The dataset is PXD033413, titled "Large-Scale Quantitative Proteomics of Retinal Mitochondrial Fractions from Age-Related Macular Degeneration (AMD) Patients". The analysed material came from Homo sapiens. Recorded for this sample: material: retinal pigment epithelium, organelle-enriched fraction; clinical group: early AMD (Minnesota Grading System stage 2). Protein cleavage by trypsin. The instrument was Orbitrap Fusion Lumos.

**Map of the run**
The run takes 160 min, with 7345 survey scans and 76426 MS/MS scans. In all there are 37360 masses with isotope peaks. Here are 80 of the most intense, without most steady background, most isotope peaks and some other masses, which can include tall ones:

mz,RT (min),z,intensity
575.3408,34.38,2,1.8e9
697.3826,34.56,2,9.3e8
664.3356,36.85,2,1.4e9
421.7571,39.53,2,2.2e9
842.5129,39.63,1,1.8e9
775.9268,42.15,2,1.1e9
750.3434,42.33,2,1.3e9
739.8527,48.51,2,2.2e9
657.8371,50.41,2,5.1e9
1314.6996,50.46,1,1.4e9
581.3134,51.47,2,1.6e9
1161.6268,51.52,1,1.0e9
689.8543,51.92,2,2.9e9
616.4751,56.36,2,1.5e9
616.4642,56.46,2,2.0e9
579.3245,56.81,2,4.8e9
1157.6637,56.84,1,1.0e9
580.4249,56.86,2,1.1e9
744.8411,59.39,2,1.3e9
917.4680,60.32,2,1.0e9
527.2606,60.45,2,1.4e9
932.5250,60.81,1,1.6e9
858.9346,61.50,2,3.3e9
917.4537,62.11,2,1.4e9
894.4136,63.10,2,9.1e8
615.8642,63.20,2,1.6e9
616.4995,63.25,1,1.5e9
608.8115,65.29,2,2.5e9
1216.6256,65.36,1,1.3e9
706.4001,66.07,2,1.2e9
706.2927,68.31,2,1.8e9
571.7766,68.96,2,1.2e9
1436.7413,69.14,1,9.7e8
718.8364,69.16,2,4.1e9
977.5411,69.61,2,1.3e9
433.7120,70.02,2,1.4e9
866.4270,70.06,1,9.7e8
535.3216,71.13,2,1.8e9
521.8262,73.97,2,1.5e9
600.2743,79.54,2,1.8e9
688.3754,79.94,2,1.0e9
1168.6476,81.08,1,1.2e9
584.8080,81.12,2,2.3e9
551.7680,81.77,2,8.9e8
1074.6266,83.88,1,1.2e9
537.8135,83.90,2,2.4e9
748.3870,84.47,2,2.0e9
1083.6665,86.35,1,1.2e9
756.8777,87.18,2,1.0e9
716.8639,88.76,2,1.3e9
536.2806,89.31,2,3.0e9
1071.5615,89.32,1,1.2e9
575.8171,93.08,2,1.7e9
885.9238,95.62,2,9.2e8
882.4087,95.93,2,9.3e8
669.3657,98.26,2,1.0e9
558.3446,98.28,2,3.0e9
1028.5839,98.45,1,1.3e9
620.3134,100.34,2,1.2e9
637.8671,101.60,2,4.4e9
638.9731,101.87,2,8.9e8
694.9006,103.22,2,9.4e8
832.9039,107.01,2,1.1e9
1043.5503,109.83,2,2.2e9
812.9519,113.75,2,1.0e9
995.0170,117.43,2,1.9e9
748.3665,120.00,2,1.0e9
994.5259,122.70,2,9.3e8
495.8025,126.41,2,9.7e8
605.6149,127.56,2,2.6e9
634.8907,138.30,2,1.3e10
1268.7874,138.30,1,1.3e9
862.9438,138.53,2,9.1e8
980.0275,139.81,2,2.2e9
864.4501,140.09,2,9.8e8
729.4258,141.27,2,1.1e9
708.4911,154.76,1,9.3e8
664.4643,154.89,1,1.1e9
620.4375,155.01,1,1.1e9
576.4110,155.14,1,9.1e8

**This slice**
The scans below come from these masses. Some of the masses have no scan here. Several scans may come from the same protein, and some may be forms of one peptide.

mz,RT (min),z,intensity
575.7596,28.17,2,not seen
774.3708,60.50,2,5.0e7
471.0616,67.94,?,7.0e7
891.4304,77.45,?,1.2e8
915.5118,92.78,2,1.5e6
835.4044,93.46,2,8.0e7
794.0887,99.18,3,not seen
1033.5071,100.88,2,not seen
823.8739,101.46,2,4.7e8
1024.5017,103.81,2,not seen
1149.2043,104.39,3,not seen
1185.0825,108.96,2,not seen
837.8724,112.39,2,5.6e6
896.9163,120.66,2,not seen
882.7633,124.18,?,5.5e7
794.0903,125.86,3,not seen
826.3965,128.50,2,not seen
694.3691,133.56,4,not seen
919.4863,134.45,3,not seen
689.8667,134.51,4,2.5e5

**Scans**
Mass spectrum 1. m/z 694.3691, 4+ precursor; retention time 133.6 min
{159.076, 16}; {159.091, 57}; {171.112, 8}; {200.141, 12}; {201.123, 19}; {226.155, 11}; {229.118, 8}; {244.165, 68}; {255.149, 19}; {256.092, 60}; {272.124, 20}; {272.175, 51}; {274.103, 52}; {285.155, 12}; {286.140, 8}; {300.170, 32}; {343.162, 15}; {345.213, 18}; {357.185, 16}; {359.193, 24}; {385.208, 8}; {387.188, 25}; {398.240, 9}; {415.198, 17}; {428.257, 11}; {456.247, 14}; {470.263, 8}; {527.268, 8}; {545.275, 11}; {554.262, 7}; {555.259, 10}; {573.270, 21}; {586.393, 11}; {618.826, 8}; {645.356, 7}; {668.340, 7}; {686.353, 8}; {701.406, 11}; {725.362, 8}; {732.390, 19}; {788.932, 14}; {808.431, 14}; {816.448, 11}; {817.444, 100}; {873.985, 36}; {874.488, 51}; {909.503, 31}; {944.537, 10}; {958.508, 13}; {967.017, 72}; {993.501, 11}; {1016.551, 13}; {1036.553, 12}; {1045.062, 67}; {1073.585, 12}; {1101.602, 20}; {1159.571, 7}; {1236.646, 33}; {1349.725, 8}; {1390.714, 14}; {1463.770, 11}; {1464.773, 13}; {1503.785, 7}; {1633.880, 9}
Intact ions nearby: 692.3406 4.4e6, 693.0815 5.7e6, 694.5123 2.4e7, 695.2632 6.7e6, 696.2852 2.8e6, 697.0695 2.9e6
Peptide candidates:
#1 GTDLWLGVDALGLNIYEKDDKLTPK (99%)
Peak identities: 244.165 [y2 +PK] | 345.213 [y3 +T] | 586.393 [y5 +KL] | 816.448 [y7 +DD] | 944.537 [y8 +K] | 1073.585 [y9 +E] | 1236.646 [y10 +Y] | 618.826 [y10++] | 1349.725 [y11 +I] | 1463.770 [y12 +N] | 732.390 [y12++] | 788.932 [y13++ +L] | 1633.880 [y14 +G] | 817.444 [y14++] | 873.985 [y15++ +L] | 909.503 [y16++ +A] | 967.017 [y17++ +D] | 1016.551 [y18++ +V] | 1045.062 [y19++ +G] | 1101.602 [y20++ +L] | 159.076 [b2 +GT] | 274.103 [b3 +D] | 387.188 [b4 +L] | 573.270 [b5 +W] | 686.353 [b6 +L] | 226.155 [y2-H2O] | 808.431 [y14-H2O++] | 958.508 [y17-NH3++] | 1036.553 [y19-NH3++] | 256.092 [b3-H2O] | 555.259 [b5-H2O] | 668.340 [b6-H2O] | 725.362 [b7-H2O] | 359.193 [a4] | 545.275 [a5] | 171.112 [int(LG)] | 201.123 [int(DL-CO)] | 229.118 [int(DL)] | 272.124 [int(GVD)] | 272.175 [int(LW-CO)] | 285.155 [int(GLN)] | 286.140 [int(VDA)] | 300.170 [int(LW)] | 343.162 [int(GVDA)] | 385.208 [int(LGVD)] | 398.240 [int(LGLN)] | 415.198 [int(DLW)] | 159.091 [imm W] | 874.488 [y15++ isotope] | 1464.773 [y12 isotope]

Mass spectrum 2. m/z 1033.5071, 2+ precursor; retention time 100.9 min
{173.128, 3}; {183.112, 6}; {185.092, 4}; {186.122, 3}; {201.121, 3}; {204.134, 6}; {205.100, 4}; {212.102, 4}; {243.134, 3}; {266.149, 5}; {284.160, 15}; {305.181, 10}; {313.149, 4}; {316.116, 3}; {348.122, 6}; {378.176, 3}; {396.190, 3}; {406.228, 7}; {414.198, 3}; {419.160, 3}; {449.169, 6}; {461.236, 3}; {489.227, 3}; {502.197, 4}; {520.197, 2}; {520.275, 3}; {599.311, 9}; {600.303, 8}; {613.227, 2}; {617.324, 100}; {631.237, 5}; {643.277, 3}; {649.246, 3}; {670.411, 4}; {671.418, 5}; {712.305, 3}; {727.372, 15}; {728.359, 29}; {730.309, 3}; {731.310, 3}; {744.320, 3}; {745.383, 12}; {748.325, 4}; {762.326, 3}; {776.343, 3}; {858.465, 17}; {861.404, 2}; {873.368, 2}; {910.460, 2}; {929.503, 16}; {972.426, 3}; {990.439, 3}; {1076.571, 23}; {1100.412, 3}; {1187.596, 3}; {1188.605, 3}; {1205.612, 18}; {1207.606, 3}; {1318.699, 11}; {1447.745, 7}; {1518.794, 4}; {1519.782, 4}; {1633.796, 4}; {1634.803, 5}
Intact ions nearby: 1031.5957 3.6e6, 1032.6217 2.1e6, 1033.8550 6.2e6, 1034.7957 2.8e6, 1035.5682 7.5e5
Peptide candidates:
#1 VTTMDAELEFAIQPNTTGK (99%)
Peak identities: 204.134 [y2 +GK] | 305.181 [y3 +T] | 406.228 [y4 +T] | 520.275 [y5 +N] | 617.324 [y6 +P] | 745.383 [y7 +Q] | 858.465 [y8 +I] | 929.503 [y9 +A] | 1076.571 [y10 +F] | 1205.612 [y11 +E] | 1318.699 [y12 +L] | 1447.745 [y13 +E] | 1633.796 [y15 +DA] | 201.121 [b2 +VT] | 748.325 [b7] | 861.404 [b8 +L] | 990.439 [b9 +E] | 186.122 [y2-H2O] | 599.311 [y6-H2O] | 600.303 [y6-NH3] | 727.372 [y7-H2O] | 728.359 [y7-NH3] | 1187.596 [y11-H2O] | 183.112 [b2-H2O] | 284.160 [b3-H2O] | 730.309 [b7-H2O] | 972.426 [b9-H2O] | 173.128 [a2] | 212.102 [int(PN)] | 243.134 [int(EL)] | 313.149 [int(PNT)] | 316.116 [int(DAE)] | 348.122 [int(TMD)] | 414.198 [int(PNTT)] | 419.160 [int(TMDA)] | 449.169 [int(TTMD)] | 461.236 [int(LEFA)] | 1188.605 [y11-H2O isotope] | 1634.803 [y15 isotope]

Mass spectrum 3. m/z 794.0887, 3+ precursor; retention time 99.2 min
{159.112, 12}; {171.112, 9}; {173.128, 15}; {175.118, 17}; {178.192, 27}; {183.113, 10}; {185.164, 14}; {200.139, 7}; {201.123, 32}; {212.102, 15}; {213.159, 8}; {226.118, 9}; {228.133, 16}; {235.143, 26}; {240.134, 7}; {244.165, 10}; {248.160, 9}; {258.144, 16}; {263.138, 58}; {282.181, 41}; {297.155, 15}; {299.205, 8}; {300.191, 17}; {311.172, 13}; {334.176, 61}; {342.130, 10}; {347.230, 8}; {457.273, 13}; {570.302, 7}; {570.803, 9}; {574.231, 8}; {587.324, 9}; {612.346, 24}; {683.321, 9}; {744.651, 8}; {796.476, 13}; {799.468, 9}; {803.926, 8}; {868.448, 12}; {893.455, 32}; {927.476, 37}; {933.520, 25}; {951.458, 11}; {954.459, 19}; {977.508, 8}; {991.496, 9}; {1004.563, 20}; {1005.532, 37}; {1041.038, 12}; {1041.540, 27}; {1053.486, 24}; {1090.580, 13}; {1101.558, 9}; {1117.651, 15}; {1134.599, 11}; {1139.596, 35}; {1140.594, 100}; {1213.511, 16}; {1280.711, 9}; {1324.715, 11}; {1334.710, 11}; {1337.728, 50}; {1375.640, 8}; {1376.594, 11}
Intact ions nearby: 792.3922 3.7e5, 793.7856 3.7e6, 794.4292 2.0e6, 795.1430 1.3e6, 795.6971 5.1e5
Peptide candidates:
#1 ISVAGVTS(+27.99)SNVGYLAHAIHQVTK (35%)
#2 ISVAGVTSS(+27.99)NVGYLAHAIHQVTK (35%)
#3 ISVAGVT(+27.99)SSNVGYLAHAIHQVTK (15%)
The site of the modification is ambiguous.
Peak identities (top candidate): 248.160 [y2 +TK] | 347.230 [y3 +V] | 612.346 [y5 +HQ] | 796.476 [y7 +AI] | 933.520 [y8 +H] | 1004.563 [y9 +A] | 1117.651 [y10 +L] | 1280.711 [y11 +Y] | 1337.728 [y12 +G] | 927.476 [y17++] | 1005.532 [y19++ +GV] | 1041.038 [y20++ +A] | 1090.580 [y21++ +V] | 201.123 [b2 +IS] | 300.191 [b3 +V] | 457.273 [y4-H2O] | 868.448 [y16-NH3++] | 183.113 [b2-H2O] | 282.181 [b3-H2O] | 173.128 [a2] | 228.133 [int(VAG)] | 240.134 [int(SVA-H2O)] | 258.144 [int(SVA)] | 334.176 [int(GYL)] | 1041.540 [y20++ isotope]

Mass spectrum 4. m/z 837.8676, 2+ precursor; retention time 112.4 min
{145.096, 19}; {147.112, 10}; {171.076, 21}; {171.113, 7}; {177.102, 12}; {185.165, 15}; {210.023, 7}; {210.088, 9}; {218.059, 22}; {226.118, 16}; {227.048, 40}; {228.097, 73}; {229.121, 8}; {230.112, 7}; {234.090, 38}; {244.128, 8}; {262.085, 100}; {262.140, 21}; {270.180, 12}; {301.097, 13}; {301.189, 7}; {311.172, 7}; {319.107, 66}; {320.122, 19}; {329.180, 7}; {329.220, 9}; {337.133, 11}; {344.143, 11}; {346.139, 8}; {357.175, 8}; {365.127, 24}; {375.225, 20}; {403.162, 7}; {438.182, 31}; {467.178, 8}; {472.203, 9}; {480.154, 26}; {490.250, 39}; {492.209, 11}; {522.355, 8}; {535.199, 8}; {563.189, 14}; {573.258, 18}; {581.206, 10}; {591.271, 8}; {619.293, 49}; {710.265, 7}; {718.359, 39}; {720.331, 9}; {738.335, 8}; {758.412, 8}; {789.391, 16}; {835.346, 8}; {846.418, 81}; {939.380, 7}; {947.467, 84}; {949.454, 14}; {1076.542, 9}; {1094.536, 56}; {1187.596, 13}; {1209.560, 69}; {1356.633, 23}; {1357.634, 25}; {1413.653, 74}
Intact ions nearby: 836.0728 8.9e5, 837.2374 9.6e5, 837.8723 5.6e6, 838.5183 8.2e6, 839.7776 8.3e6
Peptide candidates:
#1 TC(+57.02)GFDFTGAVEDIS(+27.99)K (90%)
Peak identities: 147.112 [y1 +K] | 262.140 [y2 +S(+27.99)] | 375.225 [y3 +I] | 490.250 [y4 +D] | 619.293 [y5 +E] | 718.359 [y6 +V] | 789.391 [y7 +A] | 846.418 [y8 +G] | 947.467 [y9 +T] | 1094.536 [y10 +F] | 1209.560 [y11 +D] | 1356.633 [y12 +F] | 1413.653 [y13 +G] | 262.085 [b2 +TC(+57.02)] | 319.107 [b3 +G] | 581.206 [b5 +FD] | 244.128 [y2-H2O] | 301.097 [b3-H2O] | 563.189 [b5-H2O] | 710.265 [b6-H2O] | 234.090 [a2] | 171.113 [int(AV)] | 218.059 [int(C(+57.02)G)] | 230.112 [int(TGA)] | 320.122 [int(GFD)] | 329.180 [int(TGAV)] | 344.143 [int(VED)] | 357.175 [int(GAVE)] | 365.127 [int(C(+57.02)GF)] | 480.154 [int(C(+57.02)GFD)] | 1357.634 [y12 isotope]

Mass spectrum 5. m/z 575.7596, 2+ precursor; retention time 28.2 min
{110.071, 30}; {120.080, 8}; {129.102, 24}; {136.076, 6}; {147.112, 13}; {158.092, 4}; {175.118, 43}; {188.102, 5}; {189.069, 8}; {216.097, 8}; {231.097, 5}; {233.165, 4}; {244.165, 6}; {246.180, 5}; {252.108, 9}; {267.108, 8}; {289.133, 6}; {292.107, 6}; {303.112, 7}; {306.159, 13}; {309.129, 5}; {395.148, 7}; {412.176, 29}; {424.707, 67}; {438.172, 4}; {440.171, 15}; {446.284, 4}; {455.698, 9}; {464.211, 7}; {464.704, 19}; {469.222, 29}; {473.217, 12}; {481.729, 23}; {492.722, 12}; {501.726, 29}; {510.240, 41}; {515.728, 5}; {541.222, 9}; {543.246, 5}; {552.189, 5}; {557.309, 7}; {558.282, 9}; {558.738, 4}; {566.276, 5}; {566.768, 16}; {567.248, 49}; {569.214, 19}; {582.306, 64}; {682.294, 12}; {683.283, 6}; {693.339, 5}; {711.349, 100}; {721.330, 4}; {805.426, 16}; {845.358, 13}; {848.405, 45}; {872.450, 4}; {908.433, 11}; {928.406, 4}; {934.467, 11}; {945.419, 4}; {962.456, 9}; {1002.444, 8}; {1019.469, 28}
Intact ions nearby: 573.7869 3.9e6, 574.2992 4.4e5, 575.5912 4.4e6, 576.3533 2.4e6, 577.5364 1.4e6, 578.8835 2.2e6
Peptide candidates:
#1 MGNHELYMR (99%)
Peak identities: 175.118 [y1 +R] | 306.159 [y2 +M] | 469.222 [y3 +Y] | 582.306 [y4 +L] | 711.349 [y5 +E] | 848.405 [y6 +H] | 424.707 [y6++] | 962.456 [y7 +N] | 481.729 [y7++] | 1019.469 [y8 +G] | 510.240 [y8++] | 189.069 [b2 +MG] | 303.112 [b3 +N] | 440.171 [b4 +H] | 569.214 [b5 +E] | 682.294 [b6 +L] | 845.358 [b7 +Y] | 158.092 [y1-NH3] | 289.133 [y2-NH3] | 693.339 [y5-H2O] | 945.419 [y7-NH3] | 473.217 [y7-NH3++] | 1002.444 [y8-NH3] | 501.726 [y8-NH3++] | 552.189 [b5-NH3] | 412.176 [a4] | 541.222 [a5] | 567.248 [parent-NH3++] | 252.108 [int(NH)] | 267.108 [int(HE)] | 309.129 [int(GNH)] | 438.172 [int(GNHE)] | 110.071 [imm H] | 136.076 [imm Y]

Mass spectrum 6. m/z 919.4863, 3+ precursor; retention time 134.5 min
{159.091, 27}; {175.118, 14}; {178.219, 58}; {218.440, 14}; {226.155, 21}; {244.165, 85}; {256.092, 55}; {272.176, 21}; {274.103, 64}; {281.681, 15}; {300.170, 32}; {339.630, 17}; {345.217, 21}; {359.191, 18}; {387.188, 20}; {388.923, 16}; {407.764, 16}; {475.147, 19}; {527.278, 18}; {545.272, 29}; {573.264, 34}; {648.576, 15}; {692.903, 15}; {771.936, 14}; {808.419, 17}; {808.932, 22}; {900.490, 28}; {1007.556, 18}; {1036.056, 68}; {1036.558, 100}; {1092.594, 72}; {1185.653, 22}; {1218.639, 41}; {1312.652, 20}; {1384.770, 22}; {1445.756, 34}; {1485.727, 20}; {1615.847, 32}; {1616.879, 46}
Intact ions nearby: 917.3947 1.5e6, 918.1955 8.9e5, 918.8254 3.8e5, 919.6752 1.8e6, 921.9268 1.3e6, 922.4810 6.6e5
Peptide candidates:
#1 GTDLWLGVDALGLNIYEKD(-18.01)DKLTPK (20%)
#2 GTDLWLGVDALGLNIYEKDD(-18.01)KLTPK (20%)
The site of the modification is ambiguous.
Peak identities (top candidate): 244.165 [y2 +PK] | 345.217 [y3 +T] | 1218.639 [y10] | 1445.756 [y12 +NI] | 1615.847 [y14 +GL] | 900.490 [y16++ +AL] | 1007.556 [y18++ +VD] | 1036.056 [y19++ +G] | 1092.594 [y20++ +L] | 1185.653 [y21++ +W] | 274.103 [b3 +GTD] | 387.188 [b4 +L] | 573.264 [b5 +W] | 226.155 [y2-H2O] | 256.092 [b3-H2O] | 359.191 [a4] | 545.272 [a5] | 272.176 [int(LW-CO)] | 300.170 [int(LW)] | 159.091 [imm W] | 1036.558 [y19++ isotope]

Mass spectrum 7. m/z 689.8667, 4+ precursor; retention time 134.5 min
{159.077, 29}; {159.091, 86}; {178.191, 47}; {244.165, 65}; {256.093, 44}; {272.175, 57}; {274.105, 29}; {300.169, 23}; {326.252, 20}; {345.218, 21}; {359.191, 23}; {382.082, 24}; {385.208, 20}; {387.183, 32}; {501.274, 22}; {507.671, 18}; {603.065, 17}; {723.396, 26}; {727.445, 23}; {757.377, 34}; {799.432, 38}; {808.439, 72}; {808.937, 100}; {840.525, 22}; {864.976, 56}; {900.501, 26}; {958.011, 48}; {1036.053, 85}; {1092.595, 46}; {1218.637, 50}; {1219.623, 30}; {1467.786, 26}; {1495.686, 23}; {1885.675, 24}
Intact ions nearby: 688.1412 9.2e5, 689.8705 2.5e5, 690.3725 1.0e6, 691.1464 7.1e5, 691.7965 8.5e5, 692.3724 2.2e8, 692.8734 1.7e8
Peptide candidates:
#1 GTDLWLGVDALGLNIYEKD(-18.01)DKLTPK (40%)
#2 GTDLWLGVDALGLNIYEKDD(-18.01)KLTPK (40%)
#3 GTDLWLGVDALGLNIYE(-18.01)KDDKLTPK (5%)
The site of the modification is ambiguous.
Peak identities (top candidate): 244.165 [y2 +PK] | 345.218 [y3 +T] | 1218.637 [y10] | 723.396 [y12++ +NI] | 808.439 [y14++ +GL] | 864.976 [y15++ +L] | 900.501 [y16++ +A] | 958.011 [y17++ +D] | 1036.053 [y19++ +GV] | 1092.595 [y20++ +L] | 159.077 [b2 +GT] | 274.105 [b3 +D] | 387.183 [b4 +L] | 799.432 [y14-H2O++] | 256.093 [b3-H2O] | 359.191 [a4] | 272.175 [int(LW-CO)] | 300.169 [int(LW)] | 385.208 [int(LGVD)] | 159.091 [imm W] | 808.937 [y14++ isotope]

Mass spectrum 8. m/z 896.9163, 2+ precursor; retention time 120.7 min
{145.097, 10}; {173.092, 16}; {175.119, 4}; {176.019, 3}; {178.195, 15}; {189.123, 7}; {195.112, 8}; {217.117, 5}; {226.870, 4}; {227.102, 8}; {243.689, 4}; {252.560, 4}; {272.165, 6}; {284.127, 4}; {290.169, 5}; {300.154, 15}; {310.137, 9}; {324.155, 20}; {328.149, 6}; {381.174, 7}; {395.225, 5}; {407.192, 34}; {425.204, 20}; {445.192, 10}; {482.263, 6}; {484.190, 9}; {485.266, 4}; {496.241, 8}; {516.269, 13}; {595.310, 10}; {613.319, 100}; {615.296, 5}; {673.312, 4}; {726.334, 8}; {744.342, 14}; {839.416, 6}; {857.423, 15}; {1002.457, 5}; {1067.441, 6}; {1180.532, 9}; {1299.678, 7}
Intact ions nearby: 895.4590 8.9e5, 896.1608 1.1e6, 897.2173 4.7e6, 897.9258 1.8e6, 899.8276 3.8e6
Peptide candidates:
#1 EGILSDEIYC(+57.02)PPETAV (99%)
Peak identities: 189.123 [y2 +AV] | 290.169 [y3 +T] | 516.269 [y5 +PE] | 613.319 [y6 +P] | 300.154 [b3 +EGI] | 615.296 [b6 +LSD] | 744.342 [b7 +E] | 857.423 [b8 +I] | 1180.532 [b10 +YC(+57.02)] | 595.310 [y6-H2O] | 395.225 [b4-H2O] | 482.263 [b5-H2O] | 726.334 [b7-H2O] | 839.416 [b8-H2O] | 272.165 [a3] | 145.097 [int(TA-CO)] | 173.092 [int(TA)] | 195.112 [int(PP)] | 227.102 [int(PE)] | 310.137 [int(PET-H2O)] | 324.155 [int(PPE)] | 328.149 [int(PET)] | 425.204 [int(PPET)] | 445.192 [int(LSDE)] | 496.241 [int(PPETA)]

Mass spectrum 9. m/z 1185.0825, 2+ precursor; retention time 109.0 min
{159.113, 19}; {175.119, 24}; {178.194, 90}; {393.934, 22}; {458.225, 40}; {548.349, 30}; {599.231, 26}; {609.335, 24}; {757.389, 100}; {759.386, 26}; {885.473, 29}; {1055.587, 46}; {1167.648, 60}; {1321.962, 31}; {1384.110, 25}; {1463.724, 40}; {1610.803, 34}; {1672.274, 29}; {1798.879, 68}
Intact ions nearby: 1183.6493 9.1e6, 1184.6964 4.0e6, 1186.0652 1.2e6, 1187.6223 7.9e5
Peptide candidates:
#1 ITDQIGMFC(+57.02)FTGLKPEQVER (90%)
Peak identities: 175.119 [y1 +R] | 757.389 [y6] | 885.473 [y7 +K] | 1055.587 [y9 +GL] | 1463.724 [y12 +C(+57.02)FT] | 1610.803 [y13 +F] | 1798.879 [y15 +GM] | 458.225 [b4]

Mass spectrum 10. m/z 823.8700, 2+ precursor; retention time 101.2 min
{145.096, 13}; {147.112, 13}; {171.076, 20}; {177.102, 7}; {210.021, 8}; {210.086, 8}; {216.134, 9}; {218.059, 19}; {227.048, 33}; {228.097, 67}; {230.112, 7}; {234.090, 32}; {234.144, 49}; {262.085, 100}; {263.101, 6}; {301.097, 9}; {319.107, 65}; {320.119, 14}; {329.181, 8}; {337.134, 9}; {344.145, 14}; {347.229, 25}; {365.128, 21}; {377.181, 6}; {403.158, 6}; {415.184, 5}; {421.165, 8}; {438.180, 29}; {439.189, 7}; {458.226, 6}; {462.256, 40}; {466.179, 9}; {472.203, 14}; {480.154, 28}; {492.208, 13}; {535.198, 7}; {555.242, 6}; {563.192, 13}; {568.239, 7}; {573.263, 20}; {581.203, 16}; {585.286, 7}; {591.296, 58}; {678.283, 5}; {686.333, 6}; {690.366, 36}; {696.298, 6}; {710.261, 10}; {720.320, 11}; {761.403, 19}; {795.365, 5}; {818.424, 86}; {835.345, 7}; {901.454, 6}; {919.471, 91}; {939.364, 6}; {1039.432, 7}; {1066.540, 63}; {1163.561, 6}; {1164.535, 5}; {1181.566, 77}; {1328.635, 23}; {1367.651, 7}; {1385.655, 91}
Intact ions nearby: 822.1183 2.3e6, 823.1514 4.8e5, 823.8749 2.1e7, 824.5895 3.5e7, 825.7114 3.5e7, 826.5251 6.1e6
Relative to scan 4, this peptide measures about 28.00 Da lighter. Recurring here: that scan's b2, b3, b5 and y1. Shifted by that mass: scan 4's y2 to 234.144, y3 to 347.229, y4 to 462.256, y5 to 591.296, y6 to 690.366.
Peptide candidates:
#1 TC(+57.02)GFDFTGAVEDISK (99%)
Peak identities: 147.112 [y1 +K] | 234.144 [y2 +S] | 347.229 [y3 +I] | 462.256 [y4 +D] | 591.296 [y5 +E] | 690.366 [y6 +V] | 761.403 [y7 +A] | 818.424 [y8 +G] | 919.471 [y9 +T] | 1066.540 [y10 +F] | 1181.566 [y11 +D] | 1328.635 [y12 +F] | 1385.655 [y13 +G] | 262.085 [b2 +TC(+57.02)] | 319.107 [b3 +G] | 466.179 [b4 +F] | 581.203 [b5 +D] | 216.134 [y2-H2O] | 901.454 [y9-H2O] | 1163.561 [y11-H2O] | 1164.535 [y11-NH3] | 1367.651 [y13-H2O] | 301.097 [b3-H2O] | 563.192 [b5-H2O] | 710.261 [b6-H2O] | 939.364 [b9-H2O] | 234.090 [a2] | 438.180 [a4] | 218.059 [int(C(+57.02)G)] | 230.112 [int(TGA)] | 263.101 [int(FD)] | 329.181 [int(TGAV)] | 344.145 [int(VED)] | 365.128 [int(C(+57.02)GF)] | 377.181 [int(FTGA)] | 415.184 [int(AVED)] | 480.154 [int(C(+57.02)GFD)]

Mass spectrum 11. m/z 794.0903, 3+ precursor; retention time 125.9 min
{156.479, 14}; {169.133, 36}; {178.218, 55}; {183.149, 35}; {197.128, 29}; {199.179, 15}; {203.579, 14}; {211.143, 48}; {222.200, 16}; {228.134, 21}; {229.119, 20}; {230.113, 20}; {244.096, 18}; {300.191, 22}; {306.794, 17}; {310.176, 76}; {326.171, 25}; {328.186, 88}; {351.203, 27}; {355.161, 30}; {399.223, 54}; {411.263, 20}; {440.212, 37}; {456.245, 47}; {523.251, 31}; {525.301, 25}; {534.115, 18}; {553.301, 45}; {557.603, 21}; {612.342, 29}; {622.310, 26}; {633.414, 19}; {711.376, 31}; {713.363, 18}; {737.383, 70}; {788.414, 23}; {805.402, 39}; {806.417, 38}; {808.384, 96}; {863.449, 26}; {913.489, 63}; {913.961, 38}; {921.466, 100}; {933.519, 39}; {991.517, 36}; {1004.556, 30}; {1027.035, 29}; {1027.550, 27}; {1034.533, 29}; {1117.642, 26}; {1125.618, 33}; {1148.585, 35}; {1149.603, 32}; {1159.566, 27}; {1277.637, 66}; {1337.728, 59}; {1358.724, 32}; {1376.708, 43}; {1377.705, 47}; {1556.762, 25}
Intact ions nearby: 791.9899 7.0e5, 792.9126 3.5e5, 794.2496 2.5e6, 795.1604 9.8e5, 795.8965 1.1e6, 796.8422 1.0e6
Peptide candidates:
#1 (+27.99)-ISVAGVTSSNVGYLAHAIHQVTK (25%)
#2 IS(+27.99)VAGVTSSNVGYLAHAIHQVTK (10%)
The site of the modification is ambiguous.
Peak identities (top candidate): 612.342 [y5] | 933.519 [y8 +HAI] | 1004.556 [y9 +A] | 1117.642 [y10 +L] | 1337.728 [y12 +GY] | 913.489 [y17++] | 991.517 [y19++ +GV] | 1027.035 [y20++ +A] | 229.119 [b2 +(+27.99)-IS] | 328.186 [b3 +V] | 399.223 [b4 +A] | 456.245 [b5 +G] | 1376.708 [b14] | 310.176 [b3-H2O] | 300.191 [a3] | 788.414 [parent-NH3+++] | 228.134 [int(VAG)] | 1377.705 [b14 isotope]

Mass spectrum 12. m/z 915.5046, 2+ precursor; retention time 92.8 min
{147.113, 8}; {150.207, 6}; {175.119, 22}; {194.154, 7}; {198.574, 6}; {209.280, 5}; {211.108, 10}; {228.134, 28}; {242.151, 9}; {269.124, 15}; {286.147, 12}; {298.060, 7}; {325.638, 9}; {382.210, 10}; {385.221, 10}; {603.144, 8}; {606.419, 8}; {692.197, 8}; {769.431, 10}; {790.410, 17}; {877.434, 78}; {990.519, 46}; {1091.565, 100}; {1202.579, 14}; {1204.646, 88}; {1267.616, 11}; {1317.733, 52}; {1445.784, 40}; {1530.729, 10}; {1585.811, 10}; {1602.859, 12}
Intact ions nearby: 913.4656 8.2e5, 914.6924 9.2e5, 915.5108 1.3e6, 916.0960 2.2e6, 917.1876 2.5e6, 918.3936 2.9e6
Peptide candidates:
#1 VQRQ(+0.98)LLTLSSELSQAR (65%)
#2 VQ(+0.98)RQLLTLSSELSQAR (25%)
Peak identities (top candidate): 175.119 [y1 +R] | 790.410 [y7] | 877.434 [y8 +S] | 990.519 [y9 +L] | 1091.565 [y10 +T] | 1204.646 [y11 +L] | 1317.733 [y12 +L] | 228.134 [b2 +VQ] | 211.108 [b2-NH3]

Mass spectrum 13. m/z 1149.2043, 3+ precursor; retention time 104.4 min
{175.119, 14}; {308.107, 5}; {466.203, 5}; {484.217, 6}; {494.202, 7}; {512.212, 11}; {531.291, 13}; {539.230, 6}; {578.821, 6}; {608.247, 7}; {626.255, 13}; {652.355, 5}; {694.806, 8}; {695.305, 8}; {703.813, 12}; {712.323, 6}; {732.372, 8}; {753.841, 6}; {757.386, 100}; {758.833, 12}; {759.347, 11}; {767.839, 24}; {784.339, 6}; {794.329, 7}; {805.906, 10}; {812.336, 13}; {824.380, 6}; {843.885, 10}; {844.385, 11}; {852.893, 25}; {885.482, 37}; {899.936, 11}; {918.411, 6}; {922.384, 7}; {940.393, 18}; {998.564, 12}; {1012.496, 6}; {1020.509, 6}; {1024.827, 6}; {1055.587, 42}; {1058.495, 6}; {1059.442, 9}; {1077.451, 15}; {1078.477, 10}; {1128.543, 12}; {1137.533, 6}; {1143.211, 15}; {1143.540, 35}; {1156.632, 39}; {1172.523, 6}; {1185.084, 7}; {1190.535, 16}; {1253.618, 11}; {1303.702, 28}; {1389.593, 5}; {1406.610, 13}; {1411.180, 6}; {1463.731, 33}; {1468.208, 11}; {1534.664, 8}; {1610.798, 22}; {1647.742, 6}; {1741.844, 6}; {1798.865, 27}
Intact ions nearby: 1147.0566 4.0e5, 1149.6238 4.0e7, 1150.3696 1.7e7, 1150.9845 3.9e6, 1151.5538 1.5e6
Relative to scan 9, this peptide measures about 1076.44 Da heavier. Shared peaks include scan 9's y1, y6, y7, y9, y12, y13 and y15. Shifted by that mass: that scan's b4 to 1534.664 (b13 here).
Peptide candidates:
#1 EGSTHNWQHITDQIGMFC(+57.02)FTGLKPEQVER (99%)
Peak identities: 175.119 [y1 +R] | 531.291 [y4 +QVE] | 757.386 [y6 +PE] | 885.482 [y7 +K] | 998.564 [y8 +L] | 1055.587 [y9 +G] | 1156.632 [y10 +T] | 578.821 [y10++] | 1303.702 [y11 +F] | 652.355 [y11++] | 1463.731 [y12 +C(+57.02)] | 732.372 [y12++] | 1610.798 [y13 +F] | 805.906 [y13++] | 1741.844 [y14 +M] | 1798.865 [y15 +G] | 899.936 [y15++] | 1020.509 [y17++ +QI] | 1128.543 [y19++ +TD] | 1185.084 [y20++ +I] | 1253.618 [y21++ +H] | 512.212 [b5] | 626.255 [b6 +N] | 812.336 [b7 +W] | 940.393 [b8 +Q] | 1077.451 [b9 +H] | 539.230 [b9++] | 1190.535 [b10 +I] | 1406.610 [b12 +TD] | 703.813 [b12++] | 1534.664 [b13 +Q] | 767.839 [b13++] | 1647.742 [b14 +I] | 824.380 [b14++] | 852.893 [b15++ +G] | 918.411 [b16++ +M] | 494.202 [b5-H2O] | 608.247 [b6-H2O] | 794.329 [b7-H2O] | 922.384 [b8-H2O] | 1059.442 [b9-H2O] | 1172.523 [b10-H2O] | 1389.593 [b12-NH3] | 694.806 [b12-H2O++] | 758.833 [b13-H2O++] | 843.885 [b15-H2O++] | 844.385 [b15-NH3++] | 484.217 [a5] | 784.339 [a7] | 1143.211 [parent-H2O+++] | 1143.540 [parent-NH3+++] | 308.107 [int(FC(+57.02))] | 695.305 [b12-H2O++ isotope]

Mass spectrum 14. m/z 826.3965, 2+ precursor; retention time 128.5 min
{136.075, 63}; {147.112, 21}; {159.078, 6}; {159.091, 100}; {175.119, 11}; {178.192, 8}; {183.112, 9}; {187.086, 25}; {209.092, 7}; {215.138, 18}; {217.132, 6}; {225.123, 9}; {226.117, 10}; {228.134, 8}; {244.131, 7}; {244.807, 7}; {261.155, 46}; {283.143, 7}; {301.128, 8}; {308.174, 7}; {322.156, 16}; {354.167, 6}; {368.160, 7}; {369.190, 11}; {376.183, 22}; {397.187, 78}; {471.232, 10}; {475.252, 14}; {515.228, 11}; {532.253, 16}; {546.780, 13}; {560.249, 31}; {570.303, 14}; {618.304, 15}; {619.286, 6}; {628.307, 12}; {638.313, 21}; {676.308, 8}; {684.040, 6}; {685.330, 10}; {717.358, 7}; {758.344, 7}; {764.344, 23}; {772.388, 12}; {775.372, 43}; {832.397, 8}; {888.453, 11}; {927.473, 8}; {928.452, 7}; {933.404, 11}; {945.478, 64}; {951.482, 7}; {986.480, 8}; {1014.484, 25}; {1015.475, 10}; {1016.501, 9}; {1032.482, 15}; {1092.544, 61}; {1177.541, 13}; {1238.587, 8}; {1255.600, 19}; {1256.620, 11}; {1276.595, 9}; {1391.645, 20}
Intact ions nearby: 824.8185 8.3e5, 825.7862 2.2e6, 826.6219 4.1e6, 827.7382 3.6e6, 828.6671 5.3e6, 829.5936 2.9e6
Peptide candidates:
#1 (-18.01)-EVWYFGLHYVDNK (75%)
Peak identities: 147.112 [y1 +K] | 261.155 [y2 +N] | 376.183 [y3 +D] | 475.252 [y4 +V] | 638.313 [y5 +Y] | 775.372 [y6 +H] | 888.453 [y7 +L] | 945.478 [y8 +G] | 1092.544 [y9 +F] | 546.780 [y9++] | 1255.600 [y10 +Y] | 628.307 [y10++] | 397.187 [b3 +(-18.01)-EVW] | 560.249 [b4 +Y] | 764.344 [b6 +FG] | 1014.484 [b8 +LH] | 1177.541 [b9 +Y] | 1391.645 [b11 +VD] | 244.131 [y2-NH3] | 758.344 [y6-NH3] | 927.473 [y8-H2O] | 928.452 [y8-NH3] | 1238.587 [y10-NH3] | 183.112 [a2] | 369.190 [a3] | 532.253 [a4] | 986.480 [a8] | 301.128 [int(HY)] | 368.160 [int(YFG)] | 471.232 [int(GLHY)] | 136.075 [imm Y] | 159.091 [imm W]

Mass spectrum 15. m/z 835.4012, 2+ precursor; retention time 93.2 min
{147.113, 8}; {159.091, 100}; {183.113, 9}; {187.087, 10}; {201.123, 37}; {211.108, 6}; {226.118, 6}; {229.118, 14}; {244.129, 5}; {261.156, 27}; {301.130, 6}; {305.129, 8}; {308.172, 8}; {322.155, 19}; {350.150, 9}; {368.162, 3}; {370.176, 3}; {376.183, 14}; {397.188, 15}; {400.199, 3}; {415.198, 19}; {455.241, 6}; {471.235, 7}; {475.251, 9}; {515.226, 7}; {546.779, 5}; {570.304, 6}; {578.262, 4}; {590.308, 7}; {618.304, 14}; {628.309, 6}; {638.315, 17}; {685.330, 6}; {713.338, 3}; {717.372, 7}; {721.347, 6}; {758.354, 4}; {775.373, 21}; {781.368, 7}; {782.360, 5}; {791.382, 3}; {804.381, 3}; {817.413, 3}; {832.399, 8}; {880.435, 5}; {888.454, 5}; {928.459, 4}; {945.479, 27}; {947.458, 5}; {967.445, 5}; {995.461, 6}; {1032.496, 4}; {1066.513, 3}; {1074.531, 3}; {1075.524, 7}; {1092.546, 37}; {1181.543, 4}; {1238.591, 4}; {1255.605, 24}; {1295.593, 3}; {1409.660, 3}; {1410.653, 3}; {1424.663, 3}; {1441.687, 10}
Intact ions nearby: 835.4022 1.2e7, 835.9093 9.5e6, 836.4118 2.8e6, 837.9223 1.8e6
Peptide candidates:
#1 EVWYFGLHYVDNK (99%)
Peak identities: 147.113 [y1 +K] | 261.156 [y2 +N] | 376.183 [y3 +D] | 475.251 [y4 +V] | 638.315 [y5 +Y] | 775.373 [y6 +H] | 888.454 [y7 +L] | 945.479 [y8 +G] | 1092.546 [y9 +F] | 546.779 [y9++] | 1255.605 [y10 +Y] | 628.309 [y10++] | 1441.687 [y11 +W] | 721.347 [y11++] | 229.118 [b2 +EV] | 415.198 [b3 +W] | 578.262 [b4 +Y] | 1032.496 [b8] | 1409.660 [b11 +YVD] | 244.129 [y2-NH3] | 758.354 [y6-NH3] | 928.459 [y8-NH3] | 1074.531 [y9-H2O] | 1075.524 [y9-NH3] | 1238.591 [y10-NH3] | 1424.663 [y11-NH3] | 211.108 [b2-H2O] | 397.188 [b3-H2O] | 201.123 [a2] | 301.130 [int(HY)] | 308.172 [int(GLH)] | 322.155 [int(WY-CO)] | 350.150 [int(WY)] | 368.162 [int(YFG)] | 400.199 [int(HYV)] | 455.241 [int(FGLH)] | 471.235 [int(GLHY)] | 515.226 [int(HYVD)] | 159.091 [imm W] | 1410.653 [b11 isotope]

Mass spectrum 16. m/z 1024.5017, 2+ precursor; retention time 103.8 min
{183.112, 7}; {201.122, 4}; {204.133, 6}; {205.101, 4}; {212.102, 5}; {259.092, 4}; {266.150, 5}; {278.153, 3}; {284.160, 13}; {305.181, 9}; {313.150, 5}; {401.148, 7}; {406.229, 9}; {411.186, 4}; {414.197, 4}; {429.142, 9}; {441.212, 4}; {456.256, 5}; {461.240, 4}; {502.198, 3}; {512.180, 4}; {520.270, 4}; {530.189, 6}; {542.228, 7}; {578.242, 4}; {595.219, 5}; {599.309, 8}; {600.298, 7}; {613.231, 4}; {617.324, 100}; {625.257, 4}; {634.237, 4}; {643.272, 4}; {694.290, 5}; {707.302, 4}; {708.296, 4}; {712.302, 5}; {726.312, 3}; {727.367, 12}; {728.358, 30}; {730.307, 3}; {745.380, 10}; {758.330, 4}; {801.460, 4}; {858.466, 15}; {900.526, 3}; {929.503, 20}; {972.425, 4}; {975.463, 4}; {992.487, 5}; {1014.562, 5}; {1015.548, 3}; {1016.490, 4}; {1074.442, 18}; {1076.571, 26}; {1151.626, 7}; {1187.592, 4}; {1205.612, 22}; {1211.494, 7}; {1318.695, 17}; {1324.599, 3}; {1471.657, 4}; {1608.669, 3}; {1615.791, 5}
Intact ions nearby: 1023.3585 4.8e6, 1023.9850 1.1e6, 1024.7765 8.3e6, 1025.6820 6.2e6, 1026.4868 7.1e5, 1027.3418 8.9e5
Against scan 2, the neutral mass is about 18.01 Da lighter. Recurring here: scan 2's y5, y6, y7, y8, y9, y10, y11 and y12. Shifted by that mass: scan 2's b7 to 730.307, b9 to 972.425, y15 to 1615.791.
Peptide candidates:
#1 VTTMD(-18.01)AELEFAIQPNTTGK (55%)
#2 VTT(-18.01)MDAELEFAIQPNTTGK (20%)
#3 VTTMDAE(-18.01)LEFAIQPNTTGK (5%)
#4 VT(-18.01)TMDAELEFAIQPNTTGK (5%)
The site of the modification is ambiguous.
Peak identities (top candidate): 204.133 [y2 +GK] | 305.181 [y3 +T] | 406.229 [y4 +T] | 520.270 [y5 +N] | 617.324 [y6 +P] | 745.380 [y7 +Q] | 858.466 [y8 +I] | 929.503 [y9 +A] | 1076.571 [y10 +F] | 1205.612 [y11 +E] | 1318.695 [y12 +L] | 1615.791 [y15 +D(-18.01)AE] | 201.122 [b2 +VT] | 730.307 [b7] | 972.425 [b9 +LE] | 599.309 [y6-H2O] | 600.298 [y6-NH3] | 727.367 [y7-H2O] | 728.358 [y7-NH3] | 1187.592 [y11-H2O] | 183.112 [b2-H2O] | 284.160 [b3-H2O] | 712.302 [b7-H2O] | 212.102 [int(PN)] | 313.150 [int(PNT)] | 401.148 [int(TMD(-18.01)A)] | 411.186 [int(D(-18.01)AEL)] | 414.197 [int(PNTT)] | 429.142 [int(MD(-18.01)AE)] | 461.240 [int(LEFA)]

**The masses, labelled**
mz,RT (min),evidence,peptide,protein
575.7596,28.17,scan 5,MGNHELYMR,EZR (or a close relative)
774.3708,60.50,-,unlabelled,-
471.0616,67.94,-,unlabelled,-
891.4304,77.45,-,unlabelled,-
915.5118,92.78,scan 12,VQRQ(+0.98)LLTLSSELSQAR (uncertain),EZR
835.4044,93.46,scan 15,EVWYFGLHYVDNK,EZR
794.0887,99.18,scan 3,ISVAGVTS(+27.99)SNVGYLAHAIHQVTK (site uncertain),GOT2
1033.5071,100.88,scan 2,VTTMDAELEFAIQPNTTGK,EZR (or a close relative)
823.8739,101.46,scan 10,TC(+57.02)GFDFTGAVEDISK,GOT2
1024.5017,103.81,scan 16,VTTMD(-18.01)AELEFAIQPNTTGK (site uncertain),EZR (or a close relative)
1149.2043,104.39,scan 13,EGSTHNWQHITDQIGMFC(+57.02)FTGLKPEQVER,GOT2
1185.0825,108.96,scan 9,ITDQIGMFC(+57.02)FTGLKPEQVER,GOT2
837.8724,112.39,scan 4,TC(+57.02)GFDFTGAVEDIS(+27.99)K,GOT2
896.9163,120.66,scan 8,EGILSDEIYC(+57.02)PPETAV,EZR
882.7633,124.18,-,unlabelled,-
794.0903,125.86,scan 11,(+27.99)-ISVAGVTSSNVGYLAHAIHQVTK (only a guess),"GOT2, if the peptide is right"
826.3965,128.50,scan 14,(-18.01)-EVWYFGLHYVDNK (uncertain),"EZR, if the peptide is right"
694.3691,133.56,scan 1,GTDLWLGVDALGLNIYEKDDKLTPK,EZR
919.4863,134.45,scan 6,GTDLWLGVDALGLNIYEKD(-18.01)DKLTPK (only a guess),"EZR, if the peptide is right"
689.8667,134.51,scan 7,GTDLWLGVDALGLNIYEKD(-18.01)DKLTPK (site uncertain),EZR

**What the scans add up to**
- Scans 1, 2, 5, 7, 8, 12, 15 and 16: 6 peptides of Ezrin (EZR, P15311). These scans cover residues 9-27, 41-53, 108-123, 213-237, 285-293 and 527-542 of its 586 residues. 2 of the peptides could also come from a close relative. Scans 6 and 14 may belong here too.
- Scans 3, 4, 9, 10 and 13: 4 peptides of Aspartate aminotransferase, mitochondrial (GOT2, P00505). These scans cover residues 186-200, 365-393 and 408-430 of its 430 residues. Scan 11 may belong here too.